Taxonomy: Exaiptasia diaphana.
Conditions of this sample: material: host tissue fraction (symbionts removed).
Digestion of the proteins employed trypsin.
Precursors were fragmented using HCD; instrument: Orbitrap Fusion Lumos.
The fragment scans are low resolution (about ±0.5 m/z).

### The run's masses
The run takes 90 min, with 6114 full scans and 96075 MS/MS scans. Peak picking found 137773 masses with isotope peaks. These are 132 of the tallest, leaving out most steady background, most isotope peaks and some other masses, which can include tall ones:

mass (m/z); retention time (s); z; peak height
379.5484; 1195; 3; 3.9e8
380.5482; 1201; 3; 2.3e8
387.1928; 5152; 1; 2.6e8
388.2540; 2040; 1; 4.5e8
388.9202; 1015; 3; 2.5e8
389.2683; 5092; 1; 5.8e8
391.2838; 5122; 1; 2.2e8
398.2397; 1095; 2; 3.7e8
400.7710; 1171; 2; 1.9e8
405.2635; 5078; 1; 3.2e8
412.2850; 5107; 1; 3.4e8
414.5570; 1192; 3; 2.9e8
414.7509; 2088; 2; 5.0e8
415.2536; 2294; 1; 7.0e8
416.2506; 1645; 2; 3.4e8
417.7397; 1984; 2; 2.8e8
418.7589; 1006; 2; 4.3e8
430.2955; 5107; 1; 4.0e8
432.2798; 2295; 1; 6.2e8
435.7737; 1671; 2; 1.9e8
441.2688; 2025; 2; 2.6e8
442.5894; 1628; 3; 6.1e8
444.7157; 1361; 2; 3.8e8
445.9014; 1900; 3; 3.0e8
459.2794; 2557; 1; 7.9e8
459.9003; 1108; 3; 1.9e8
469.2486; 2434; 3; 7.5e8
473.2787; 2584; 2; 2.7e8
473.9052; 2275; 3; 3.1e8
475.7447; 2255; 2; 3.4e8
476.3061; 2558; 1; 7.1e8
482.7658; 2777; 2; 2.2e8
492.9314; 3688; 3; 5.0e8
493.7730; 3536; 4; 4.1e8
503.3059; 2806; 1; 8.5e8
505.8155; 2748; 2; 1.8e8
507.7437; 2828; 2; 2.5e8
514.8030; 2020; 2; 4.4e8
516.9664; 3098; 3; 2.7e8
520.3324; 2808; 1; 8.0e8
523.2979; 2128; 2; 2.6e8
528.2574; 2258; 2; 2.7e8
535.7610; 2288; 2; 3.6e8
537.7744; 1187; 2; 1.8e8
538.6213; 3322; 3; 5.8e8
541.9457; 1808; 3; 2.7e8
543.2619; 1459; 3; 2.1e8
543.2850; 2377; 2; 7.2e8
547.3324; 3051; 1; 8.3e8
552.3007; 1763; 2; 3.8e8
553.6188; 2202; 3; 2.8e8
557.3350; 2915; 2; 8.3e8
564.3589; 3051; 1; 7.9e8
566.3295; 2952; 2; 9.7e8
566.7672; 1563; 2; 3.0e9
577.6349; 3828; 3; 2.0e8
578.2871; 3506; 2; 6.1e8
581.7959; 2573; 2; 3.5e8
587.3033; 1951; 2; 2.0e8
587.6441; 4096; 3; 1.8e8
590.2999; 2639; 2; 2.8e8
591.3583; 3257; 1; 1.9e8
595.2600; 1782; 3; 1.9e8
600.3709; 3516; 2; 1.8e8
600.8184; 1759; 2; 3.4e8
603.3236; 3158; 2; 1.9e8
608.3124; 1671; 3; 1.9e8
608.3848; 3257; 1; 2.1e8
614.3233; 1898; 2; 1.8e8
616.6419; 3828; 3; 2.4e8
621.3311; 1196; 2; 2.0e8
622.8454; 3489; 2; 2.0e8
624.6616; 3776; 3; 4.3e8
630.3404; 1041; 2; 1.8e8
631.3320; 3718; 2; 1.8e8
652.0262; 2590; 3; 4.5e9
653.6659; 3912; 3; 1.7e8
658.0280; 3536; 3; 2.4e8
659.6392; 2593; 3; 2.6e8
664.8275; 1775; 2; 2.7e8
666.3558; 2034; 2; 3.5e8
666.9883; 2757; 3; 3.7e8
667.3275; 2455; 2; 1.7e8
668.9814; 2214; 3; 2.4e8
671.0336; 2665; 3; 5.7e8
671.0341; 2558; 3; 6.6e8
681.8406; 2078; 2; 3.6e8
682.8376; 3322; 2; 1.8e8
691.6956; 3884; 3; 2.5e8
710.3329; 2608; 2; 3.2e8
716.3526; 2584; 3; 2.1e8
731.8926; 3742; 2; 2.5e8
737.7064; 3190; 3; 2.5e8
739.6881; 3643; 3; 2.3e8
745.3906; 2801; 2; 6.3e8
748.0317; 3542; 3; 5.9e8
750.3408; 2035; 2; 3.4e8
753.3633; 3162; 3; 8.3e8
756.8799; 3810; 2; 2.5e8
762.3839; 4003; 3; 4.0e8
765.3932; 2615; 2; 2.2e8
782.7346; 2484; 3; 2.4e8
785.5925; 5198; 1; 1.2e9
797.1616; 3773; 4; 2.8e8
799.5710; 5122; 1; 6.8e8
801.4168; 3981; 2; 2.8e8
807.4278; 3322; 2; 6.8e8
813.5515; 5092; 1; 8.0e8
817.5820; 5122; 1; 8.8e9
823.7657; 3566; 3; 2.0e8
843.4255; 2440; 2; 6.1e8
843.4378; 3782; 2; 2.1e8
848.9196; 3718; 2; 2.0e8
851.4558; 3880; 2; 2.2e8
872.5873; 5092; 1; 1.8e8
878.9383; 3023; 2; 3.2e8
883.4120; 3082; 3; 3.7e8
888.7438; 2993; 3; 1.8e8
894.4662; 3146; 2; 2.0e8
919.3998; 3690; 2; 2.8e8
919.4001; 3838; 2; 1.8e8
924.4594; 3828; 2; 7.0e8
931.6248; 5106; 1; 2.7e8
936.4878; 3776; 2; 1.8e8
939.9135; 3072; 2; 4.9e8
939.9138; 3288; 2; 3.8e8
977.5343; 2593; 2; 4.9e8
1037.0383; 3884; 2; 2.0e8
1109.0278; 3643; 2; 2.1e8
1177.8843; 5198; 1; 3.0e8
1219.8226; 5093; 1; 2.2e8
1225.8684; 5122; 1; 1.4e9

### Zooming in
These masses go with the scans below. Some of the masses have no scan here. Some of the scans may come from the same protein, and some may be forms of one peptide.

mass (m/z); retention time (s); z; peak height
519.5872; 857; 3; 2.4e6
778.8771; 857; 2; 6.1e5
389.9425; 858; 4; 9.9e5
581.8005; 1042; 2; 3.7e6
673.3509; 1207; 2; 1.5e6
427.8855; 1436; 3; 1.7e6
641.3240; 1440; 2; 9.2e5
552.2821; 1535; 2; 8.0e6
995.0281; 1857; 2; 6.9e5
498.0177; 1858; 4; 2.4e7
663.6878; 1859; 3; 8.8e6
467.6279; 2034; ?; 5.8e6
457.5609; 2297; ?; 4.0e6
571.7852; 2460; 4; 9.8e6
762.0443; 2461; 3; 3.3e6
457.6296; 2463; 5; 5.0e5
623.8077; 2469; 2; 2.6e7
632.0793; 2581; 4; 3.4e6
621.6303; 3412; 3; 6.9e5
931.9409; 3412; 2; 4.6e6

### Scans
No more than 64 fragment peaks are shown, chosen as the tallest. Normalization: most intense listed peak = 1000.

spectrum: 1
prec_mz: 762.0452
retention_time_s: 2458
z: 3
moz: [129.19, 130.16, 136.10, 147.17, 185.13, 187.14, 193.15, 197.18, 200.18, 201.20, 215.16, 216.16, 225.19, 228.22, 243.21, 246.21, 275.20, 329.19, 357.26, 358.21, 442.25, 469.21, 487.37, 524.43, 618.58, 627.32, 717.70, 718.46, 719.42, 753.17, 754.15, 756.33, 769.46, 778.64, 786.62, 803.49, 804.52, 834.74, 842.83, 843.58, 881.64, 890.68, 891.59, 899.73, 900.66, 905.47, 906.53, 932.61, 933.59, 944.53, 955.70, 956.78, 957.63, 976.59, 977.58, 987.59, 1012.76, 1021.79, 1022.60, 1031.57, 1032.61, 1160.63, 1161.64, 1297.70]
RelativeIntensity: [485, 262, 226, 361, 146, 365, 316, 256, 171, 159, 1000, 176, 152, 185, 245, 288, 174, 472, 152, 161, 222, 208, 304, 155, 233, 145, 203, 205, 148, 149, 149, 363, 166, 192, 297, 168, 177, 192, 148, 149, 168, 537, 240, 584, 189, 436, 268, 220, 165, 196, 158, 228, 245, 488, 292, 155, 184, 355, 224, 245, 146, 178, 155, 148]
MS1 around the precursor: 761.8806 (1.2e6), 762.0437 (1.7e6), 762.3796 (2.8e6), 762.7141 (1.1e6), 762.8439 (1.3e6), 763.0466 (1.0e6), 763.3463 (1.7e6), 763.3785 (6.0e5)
Peptide matches:
1. ELEDLLHHHEVENSDLQVK	firm, 99%
Protein: Uncharacterized protein (A0A913XQA7)
Interpreted peaks:
147.17 y(1)
246.21 y(2)
487.37 y(4)
803.49 y(7)
932.61 y(8)
1031.57 y(9)
1160.63 y(10)
1297.70 y(11)
786.62 y(13)^2
842.83 y(14)^2
1021.79 y(17)^2
243.21 b(2)
987.59 b(8)
627.32 b(10)^2
129.19 y(1)-H2O
228.22 y(2)-H2O
225.19 b(2)-H2O
469.21 b(4)-H2O
618.58 b(10)-H2O^2
215.16 a(2)
357.26 y(3)-NH3 or b(6)^2
890.68 b(15)-H2O^2 or y(15)-H2O^2
899.73 y(15)^2 or b(15)^2
756.33 p-H2O^3
933.59 y(8) iso1
1032.61 y(9) iso1
1161.64 y(10) iso1

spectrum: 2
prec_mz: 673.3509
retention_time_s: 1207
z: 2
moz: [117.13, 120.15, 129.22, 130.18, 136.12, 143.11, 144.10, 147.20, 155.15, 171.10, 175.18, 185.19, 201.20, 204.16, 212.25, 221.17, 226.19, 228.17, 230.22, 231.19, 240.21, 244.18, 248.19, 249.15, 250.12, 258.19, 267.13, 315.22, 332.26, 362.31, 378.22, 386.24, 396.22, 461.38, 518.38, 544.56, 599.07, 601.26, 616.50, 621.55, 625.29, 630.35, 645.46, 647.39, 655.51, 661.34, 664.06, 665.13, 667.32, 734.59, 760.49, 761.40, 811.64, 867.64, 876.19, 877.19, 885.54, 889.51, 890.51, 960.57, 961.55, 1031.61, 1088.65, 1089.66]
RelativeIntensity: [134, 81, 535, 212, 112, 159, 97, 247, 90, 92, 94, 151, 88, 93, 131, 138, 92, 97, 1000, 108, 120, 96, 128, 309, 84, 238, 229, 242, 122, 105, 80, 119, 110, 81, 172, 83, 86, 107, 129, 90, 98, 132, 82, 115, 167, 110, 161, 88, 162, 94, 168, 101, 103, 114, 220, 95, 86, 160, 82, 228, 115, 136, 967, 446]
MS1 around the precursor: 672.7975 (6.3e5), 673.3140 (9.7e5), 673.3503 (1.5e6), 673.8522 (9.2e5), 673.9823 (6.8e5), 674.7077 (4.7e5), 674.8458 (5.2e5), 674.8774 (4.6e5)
Peptide matches:
1. [Carbamidomethyl]-SIGAAELEGEKGK	good, 85%
Protein: Uncharacterized protein (A0A913XQA7)
Interpreted peaks:
147.20 y(1)
204.16 y(2)
332.26 y(3)
461.38 y(4)
518.38 y(5)
647.39 y(6)
760.49 y(7)
889.51 y(8)
960.57 y(9)
1031.61 y(10)
1088.65 y(11)
258.19 b(2)
315.22 b(3)
386.24 b(4)
885.54 b(9)
129.22 y(1)-H2O
630.35 y(6)-NH3
240.21 b(2)-H2O
117.13 a(1)
230.22 a(2)
761.40 y(7) iso1
890.51 y(8) iso1
961.55 y(9) iso1
1089.66 y(11) iso1

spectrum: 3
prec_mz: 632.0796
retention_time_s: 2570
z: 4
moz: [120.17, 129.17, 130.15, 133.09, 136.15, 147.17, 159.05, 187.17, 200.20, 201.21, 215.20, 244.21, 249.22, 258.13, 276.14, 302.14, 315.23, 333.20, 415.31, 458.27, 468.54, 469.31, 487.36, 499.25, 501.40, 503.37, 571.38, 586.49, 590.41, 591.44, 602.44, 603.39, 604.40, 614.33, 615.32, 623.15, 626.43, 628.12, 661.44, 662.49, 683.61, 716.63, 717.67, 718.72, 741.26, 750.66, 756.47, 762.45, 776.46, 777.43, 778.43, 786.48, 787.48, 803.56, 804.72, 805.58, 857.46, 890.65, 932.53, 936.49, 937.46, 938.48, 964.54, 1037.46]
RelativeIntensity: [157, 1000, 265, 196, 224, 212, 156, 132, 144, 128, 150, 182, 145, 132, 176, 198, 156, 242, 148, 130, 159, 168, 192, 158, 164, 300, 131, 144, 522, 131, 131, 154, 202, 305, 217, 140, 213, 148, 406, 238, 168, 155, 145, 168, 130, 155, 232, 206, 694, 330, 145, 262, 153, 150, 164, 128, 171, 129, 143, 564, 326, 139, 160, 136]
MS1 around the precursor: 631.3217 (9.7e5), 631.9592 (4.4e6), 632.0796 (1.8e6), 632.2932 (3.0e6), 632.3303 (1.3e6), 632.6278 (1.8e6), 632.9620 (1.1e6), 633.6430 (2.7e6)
Against scan 1, the neutral mass is about 241.18 Da heavier. Shared peaks include scan 1's y(1), y(4), y(7) and y(8).
Peptide matches:
1. IKELEDLLHHHEVENSDLQVK	firm, 99%
Protein: Uncharacterized protein (A0A913XQA7)
Interpreted peaks:
147.17 y(1)
487.36 y(4)
244.21 y(4)^2
602.44 y(5)
803.56 y(7)
932.53 y(8)
683.61 b(11)^2
129.17 y(1)-H2O
936.49 b(8)-H2O
786.48 y(13)^2 or y(7)-NH3
937.46 b(8)-H2O iso1

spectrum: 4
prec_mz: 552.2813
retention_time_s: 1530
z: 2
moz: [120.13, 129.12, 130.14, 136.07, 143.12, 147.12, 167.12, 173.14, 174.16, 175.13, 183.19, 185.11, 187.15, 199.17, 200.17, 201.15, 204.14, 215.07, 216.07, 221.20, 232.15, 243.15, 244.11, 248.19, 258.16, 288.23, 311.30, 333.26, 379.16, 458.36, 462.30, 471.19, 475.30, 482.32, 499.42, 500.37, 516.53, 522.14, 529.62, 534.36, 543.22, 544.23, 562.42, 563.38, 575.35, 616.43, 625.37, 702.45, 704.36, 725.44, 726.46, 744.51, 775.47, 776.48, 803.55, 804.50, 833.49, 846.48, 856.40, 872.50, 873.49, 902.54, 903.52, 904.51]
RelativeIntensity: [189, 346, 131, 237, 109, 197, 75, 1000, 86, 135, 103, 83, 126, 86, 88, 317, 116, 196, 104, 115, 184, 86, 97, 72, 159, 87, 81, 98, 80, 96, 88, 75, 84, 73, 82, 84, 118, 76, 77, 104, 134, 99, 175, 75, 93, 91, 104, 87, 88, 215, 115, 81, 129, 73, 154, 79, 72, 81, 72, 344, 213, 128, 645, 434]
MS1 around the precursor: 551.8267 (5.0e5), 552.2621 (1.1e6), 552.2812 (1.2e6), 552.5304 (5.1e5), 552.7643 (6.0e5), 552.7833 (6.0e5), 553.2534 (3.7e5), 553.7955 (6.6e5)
Peptide matches:
1. SIGAAELEGEK	firm, 99%
Protein: Uncharacterized protein (A0A913XQA7)
Interpreted peaks:
147.12 y(1)
333.26 y(3)
462.30 y(4)
575.35 y(5)
288.23 y(5)^2
704.36 y(6)
775.47 y(7)
846.48 y(8)
903.52 y(9)
201.15 b(2)
258.16 b(3)
129.12 y(1)-H2O
379.16 y(7)-H2O^2
183.19 b(2)-H2O
173.14 a(2)
543.22 p-H2O^2
776.48 y(7) iso1
904.51 y(9) iso1

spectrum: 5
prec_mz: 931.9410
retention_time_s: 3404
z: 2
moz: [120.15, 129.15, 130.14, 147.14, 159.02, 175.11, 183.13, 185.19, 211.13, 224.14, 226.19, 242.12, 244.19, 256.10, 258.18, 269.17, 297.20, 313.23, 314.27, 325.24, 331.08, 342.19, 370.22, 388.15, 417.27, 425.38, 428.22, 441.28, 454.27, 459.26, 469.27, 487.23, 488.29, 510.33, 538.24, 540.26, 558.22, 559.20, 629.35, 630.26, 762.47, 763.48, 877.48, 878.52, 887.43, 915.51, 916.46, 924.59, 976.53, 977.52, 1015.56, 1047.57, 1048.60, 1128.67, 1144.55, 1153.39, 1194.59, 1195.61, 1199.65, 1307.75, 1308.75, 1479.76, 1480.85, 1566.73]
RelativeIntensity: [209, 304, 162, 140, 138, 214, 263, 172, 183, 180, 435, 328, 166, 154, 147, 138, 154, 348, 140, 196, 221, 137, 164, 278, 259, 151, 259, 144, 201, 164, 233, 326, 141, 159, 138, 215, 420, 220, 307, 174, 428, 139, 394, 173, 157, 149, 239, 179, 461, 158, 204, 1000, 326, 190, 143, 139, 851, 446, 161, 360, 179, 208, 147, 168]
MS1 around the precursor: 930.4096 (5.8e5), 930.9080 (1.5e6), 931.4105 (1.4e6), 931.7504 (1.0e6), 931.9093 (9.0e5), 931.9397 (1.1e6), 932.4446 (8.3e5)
Peptide matches:
1. AGPASGDLFAVDSEELER	firm, 99%
Protein: Uncharacterized protein (A0A913XQA7)
Interpreted peaks:
175.11 y(1)
417.27 y(3)
762.47 y(6)
877.48 y(7)
976.53 y(8)
1047.57 y(9)
1194.59 y(10)
1307.75 y(11)
1479.76 y(13)
1566.73 y(14)
129.15 b(2)
226.19 b(3)
297.20 b(4)
441.28 b(6)
887.43 b(10)
538.24 b(7)-H2O
269.17 a(4)
120.15 imm F
763.48 y(6) iso1
878.52 y(7) iso1
977.52 y(8) iso1
1048.60 y(9) iso1
1195.61 y(10) iso1
1308.75 y(11) iso1
1480.85 y(13) iso1

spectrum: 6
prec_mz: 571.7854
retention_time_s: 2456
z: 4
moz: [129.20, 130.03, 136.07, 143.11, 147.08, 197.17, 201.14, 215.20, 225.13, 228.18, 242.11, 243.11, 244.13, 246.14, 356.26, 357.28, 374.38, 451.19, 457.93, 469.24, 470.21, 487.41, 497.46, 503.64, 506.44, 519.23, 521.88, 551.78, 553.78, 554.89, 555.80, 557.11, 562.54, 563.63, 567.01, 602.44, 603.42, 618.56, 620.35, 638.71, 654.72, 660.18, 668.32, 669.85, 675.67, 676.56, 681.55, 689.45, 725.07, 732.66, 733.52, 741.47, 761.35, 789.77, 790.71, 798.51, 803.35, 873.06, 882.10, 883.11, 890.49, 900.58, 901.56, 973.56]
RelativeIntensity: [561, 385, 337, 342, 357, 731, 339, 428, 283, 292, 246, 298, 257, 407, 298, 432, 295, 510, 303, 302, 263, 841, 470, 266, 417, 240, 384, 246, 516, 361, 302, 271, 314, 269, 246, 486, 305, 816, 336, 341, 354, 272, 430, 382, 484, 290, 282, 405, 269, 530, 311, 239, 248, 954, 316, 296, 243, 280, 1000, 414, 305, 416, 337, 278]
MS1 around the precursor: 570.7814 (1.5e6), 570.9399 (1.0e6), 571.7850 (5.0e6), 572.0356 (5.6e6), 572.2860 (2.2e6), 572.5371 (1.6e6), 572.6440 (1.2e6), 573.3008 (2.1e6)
Same neutral mass as scan 1, at another charge and at about the same time. Shared peaks include that scan's b(2), y(1), y(2), y(4) and y(7).
Peptide matches:
1. ELEDLLHHHEVENSDLQVK	firm, 99%
Protein: Uncharacterized protein (A0A913XQA7)
Interpreted peaks:
147.08 y(1)
246.14 y(2)
374.38 y(3)
487.41 y(4)
602.44 y(5)
689.45 y(6)
803.35 y(7)
638.71 y(16)^3
681.55 y(17)^3
243.11 b(2)
741.47 b(12)^2
798.51 b(13)^2
129.20 y(1)-H2O
228.18 y(2)-H2O
356.26 y(3)-H2O
225.13 b(2)-H2O
215.20 a(2)

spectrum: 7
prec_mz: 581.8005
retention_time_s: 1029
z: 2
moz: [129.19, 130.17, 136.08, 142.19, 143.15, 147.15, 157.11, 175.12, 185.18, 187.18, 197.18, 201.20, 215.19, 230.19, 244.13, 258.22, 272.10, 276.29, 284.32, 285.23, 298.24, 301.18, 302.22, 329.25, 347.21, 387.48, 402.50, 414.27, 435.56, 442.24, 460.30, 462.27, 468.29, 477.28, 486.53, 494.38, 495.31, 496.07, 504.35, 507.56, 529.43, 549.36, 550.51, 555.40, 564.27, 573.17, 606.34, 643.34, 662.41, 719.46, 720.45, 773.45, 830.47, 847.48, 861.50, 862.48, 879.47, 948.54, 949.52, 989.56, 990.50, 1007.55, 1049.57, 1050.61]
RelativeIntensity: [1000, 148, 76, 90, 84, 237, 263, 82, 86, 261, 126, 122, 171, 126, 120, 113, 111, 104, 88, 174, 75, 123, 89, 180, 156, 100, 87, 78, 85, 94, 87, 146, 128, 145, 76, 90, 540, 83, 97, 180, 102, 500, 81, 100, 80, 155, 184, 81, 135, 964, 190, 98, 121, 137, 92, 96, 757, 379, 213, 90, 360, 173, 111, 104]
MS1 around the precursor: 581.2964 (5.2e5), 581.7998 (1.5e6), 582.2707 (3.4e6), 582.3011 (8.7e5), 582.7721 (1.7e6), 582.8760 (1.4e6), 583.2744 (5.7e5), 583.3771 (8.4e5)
Peptide matches:
1. LTTQLENSEK	firm, 99%
Protein: Uncharacterized protein (A0A913XQA7)
Interpreted peaks:
147.15 y(1)
276.29 y(2)
477.28 y(4)
606.34 y(5)
719.46 y(6)
847.48 y(7)
948.54 y(8)
1049.57 y(9)
215.19 b(2)
129.19 y(1)-H2O
258.22 y(2)-H2O
460.30 y(4)-NH3
830.47 y(7)-NH3
197.18 b(2)-H2O
298.24 b(3)-H2O
187.18 a(2)
529.43 a(5)
720.45 y(6) iso1
949.52 y(8) iso1

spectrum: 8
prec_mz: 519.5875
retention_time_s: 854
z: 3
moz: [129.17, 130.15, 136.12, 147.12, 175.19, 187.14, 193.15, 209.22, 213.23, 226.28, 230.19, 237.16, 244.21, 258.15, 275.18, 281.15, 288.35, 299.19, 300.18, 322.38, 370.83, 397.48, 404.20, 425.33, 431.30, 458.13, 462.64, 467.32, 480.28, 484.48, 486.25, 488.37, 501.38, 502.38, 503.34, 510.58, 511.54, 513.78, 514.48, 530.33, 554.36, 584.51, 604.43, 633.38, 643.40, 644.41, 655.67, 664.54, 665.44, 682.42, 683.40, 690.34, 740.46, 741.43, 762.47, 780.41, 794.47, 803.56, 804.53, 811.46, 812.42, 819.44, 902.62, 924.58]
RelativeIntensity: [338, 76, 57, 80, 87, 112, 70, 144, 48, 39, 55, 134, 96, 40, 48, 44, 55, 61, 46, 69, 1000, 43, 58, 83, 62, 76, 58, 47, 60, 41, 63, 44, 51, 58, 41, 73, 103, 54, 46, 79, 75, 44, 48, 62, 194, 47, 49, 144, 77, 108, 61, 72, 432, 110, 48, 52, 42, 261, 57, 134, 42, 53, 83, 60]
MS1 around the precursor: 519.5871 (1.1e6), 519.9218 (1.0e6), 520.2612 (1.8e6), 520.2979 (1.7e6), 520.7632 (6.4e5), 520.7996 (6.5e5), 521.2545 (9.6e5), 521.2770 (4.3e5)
Peptide matches:
1. TKC[Carbamidomethyl]NELEQEHIR	firm, 99%
Protein: Uncharacterized protein (A0A913XQA7)
Interpreted peaks:
175.19 y(1)
288.35 y(2)
425.33 y(3)
554.36 y(4)
682.42 y(5)
811.46 y(6)
924.58 y(7)
584.51 y(9)^2
664.54 y(10)^2
230.19 b(2)
633.38 b(5)
502.38 b(8)^2
683.40 y(5) iso1
812.42 y(6) iso1

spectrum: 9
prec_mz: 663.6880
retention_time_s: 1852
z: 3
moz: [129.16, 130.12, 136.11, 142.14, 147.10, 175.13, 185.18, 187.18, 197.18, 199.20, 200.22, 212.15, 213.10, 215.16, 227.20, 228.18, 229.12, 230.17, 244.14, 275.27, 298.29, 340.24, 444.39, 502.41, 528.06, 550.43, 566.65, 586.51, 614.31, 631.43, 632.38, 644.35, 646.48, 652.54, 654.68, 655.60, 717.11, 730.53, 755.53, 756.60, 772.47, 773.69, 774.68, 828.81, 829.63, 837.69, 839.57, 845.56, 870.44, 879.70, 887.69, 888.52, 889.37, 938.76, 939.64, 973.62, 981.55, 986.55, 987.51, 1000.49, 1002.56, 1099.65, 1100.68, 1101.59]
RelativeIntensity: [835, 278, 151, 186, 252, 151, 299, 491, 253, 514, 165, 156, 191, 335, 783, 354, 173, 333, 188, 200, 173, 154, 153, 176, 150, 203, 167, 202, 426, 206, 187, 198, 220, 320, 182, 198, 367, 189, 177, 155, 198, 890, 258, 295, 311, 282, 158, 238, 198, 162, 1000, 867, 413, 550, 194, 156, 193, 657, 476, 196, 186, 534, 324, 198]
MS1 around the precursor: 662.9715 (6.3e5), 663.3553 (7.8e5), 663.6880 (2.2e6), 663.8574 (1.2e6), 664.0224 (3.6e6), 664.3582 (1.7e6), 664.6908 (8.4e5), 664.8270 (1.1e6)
Peptide matches:
1. LTTQLENSEKDVENLKK	firm, 99%
Protein: Uncharacterized protein (A0A913XQA7)
Interpreted peaks:
147.10 y(1)
275.27 y(2)
502.41 y(4)
631.43 y(5)
730.53 y(6)
845.56 y(7)
973.62 y(8)
652.54 y(11)^2
717.11 y(12)^2
773.69 y(13)^2
837.69 y(14)^2
938.76 y(16)^2
215.16 b(2)
129.16 y(1)-H2O
197.18 b(2)-H2O
187.18 a(2)
444.39 b(8)^2 or b(4)
887.69 y(15)^2 or b(8)

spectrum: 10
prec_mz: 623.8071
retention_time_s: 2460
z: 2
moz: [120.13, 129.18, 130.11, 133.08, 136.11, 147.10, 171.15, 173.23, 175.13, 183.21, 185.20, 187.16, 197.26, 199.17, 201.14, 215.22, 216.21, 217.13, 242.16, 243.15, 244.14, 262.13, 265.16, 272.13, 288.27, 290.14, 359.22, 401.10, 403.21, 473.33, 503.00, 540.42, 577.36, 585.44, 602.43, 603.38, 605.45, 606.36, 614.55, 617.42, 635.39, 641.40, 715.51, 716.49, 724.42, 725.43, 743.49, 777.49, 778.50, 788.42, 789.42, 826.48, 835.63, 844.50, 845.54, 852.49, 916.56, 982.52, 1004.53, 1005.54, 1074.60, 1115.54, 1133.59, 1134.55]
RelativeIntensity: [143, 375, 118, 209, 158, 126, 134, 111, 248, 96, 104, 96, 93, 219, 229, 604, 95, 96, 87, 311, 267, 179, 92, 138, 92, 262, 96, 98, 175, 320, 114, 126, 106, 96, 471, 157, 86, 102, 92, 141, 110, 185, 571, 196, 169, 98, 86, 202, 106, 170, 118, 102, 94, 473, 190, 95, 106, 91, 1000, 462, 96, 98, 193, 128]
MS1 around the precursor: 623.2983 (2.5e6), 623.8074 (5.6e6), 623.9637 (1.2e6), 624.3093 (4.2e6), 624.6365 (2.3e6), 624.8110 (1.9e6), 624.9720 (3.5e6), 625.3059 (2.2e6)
Peptide matches:
1. LEC[Carbamidomethyl]ELENALR	firm, 99%
Protein: Uncharacterized protein (A0A913XQA7)
Interpreted peaks:
175.13 y(1)
288.27 y(2)
359.22 y(3)
473.33 y(4)
602.43 y(5)
715.51 y(6)
844.50 y(7)
1004.53 y(8)
503.00 y(8)^2
1133.59 y(9)
243.15 b(2)
403.21 b(3)
826.48 y(7)-H2O
1115.54 y(9)-H2O
215.22 a(2)
603.38 y(5) iso1
716.49 y(6) iso1
845.54 y(7) iso1
1005.54 y(8) iso1
1134.55 y(9) iso1

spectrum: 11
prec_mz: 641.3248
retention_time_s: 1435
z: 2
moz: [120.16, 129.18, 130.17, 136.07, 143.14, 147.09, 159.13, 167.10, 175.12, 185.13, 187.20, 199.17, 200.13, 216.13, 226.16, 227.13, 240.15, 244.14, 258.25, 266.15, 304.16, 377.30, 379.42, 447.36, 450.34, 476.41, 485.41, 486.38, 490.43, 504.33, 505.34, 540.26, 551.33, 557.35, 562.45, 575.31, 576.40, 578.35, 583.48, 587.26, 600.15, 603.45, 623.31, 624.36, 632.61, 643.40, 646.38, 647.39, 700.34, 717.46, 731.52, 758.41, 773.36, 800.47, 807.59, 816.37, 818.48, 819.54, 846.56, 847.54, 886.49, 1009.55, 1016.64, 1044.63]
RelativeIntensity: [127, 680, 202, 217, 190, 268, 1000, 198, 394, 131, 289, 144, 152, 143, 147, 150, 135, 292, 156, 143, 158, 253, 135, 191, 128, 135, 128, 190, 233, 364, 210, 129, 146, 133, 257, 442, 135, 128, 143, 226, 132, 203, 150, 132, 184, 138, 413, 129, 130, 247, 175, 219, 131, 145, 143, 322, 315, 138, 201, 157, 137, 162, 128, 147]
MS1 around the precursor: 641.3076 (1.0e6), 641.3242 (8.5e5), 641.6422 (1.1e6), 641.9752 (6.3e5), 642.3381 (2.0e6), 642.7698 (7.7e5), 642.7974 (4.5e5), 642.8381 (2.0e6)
Peptide matches:
1. SANYDKIISDR	firm, 99%
Protein: Uncharacterized protein (A0A913XQA7)
Interpreted peaks:
175.12 y(1)
377.30 y(3)
490.43 y(4)
603.45 y(5)
731.52 y(6)
846.56 y(7)
1009.55 y(8)
562.45 y(9)^2
159.13 b(2)
551.33 b(5)
632.61 p-H2O^2
136.07 imm Y

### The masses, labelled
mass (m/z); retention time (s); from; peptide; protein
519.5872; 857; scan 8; TKC[Carbamidomethyl]NELEQEHIR; Uncharacterized protein (A0A913XQA7)
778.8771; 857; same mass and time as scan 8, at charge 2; TKC[Carbamidomethyl]NELEQEHIR; Uncharacterized protein (A0A913XQA7)
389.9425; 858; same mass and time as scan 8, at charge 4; TKC[Carbamidomethyl]NELEQEHIR; Uncharacterized protein (A0A913XQA7)
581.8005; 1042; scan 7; LTTQLENSEK; Uncharacterized protein (A0A913XQA7)
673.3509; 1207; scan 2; [Carbamidomethyl]-SIGAAELEGEKGK; Uncharacterized protein (A0A913XQA7)
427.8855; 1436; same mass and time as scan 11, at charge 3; SANYDKIISDR; Uncharacterized protein (A0A913XQA7)
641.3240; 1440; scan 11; SANYDKIISDR; Uncharacterized protein (A0A913XQA7)
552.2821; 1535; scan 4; SIGAAELEGEK; Uncharacterized protein (A0A913XQA7)
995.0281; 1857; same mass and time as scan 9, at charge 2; LTTQLENSEKDVENLKK; Uncharacterized protein (A0A913XQA7)
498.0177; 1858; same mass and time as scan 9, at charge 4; LTTQLENSEKDVENLKK; Uncharacterized protein (A0A913XQA7)
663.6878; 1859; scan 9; LTTQLENSEKDVENLKK; Uncharacterized protein (A0A913XQA7)
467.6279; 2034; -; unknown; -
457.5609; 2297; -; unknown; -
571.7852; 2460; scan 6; ELEDLLHHHEVENSDLQVK; Uncharacterized protein (A0A913XQA7)
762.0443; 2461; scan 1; ELEDLLHHHEVENSDLQVK; Uncharacterized protein (A0A913XQA7)
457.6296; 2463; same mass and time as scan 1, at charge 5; ELEDLLHHHEVENSDLQVK; Uncharacterized protein (A0A913XQA7)
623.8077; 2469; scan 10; LEC[Carbamidomethyl]ELENALR; Uncharacterized protein (A0A913XQA7)
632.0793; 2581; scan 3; IKELEDLLHHHEVENSDLQVK; Uncharacterized protein (A0A913XQA7)
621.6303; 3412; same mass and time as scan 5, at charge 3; AGPASGDLFAVDSEELER; Uncharacterized protein (A0A913XQA7)
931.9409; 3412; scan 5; AGPASGDLFAVDSEELER; Uncharacterized protein (A0A913XQA7)

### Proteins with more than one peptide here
- Scans 1, 2, 3, 4, 5, 6, 7, 8, 9, 10 and 11: 10 peptides of Uncharacterized protein (A0A913XQA7). These scans cover residues 231-242, 279-296, 301-321, 332-341, 344-356, 367-383 and 399-409 of its 2799 residues.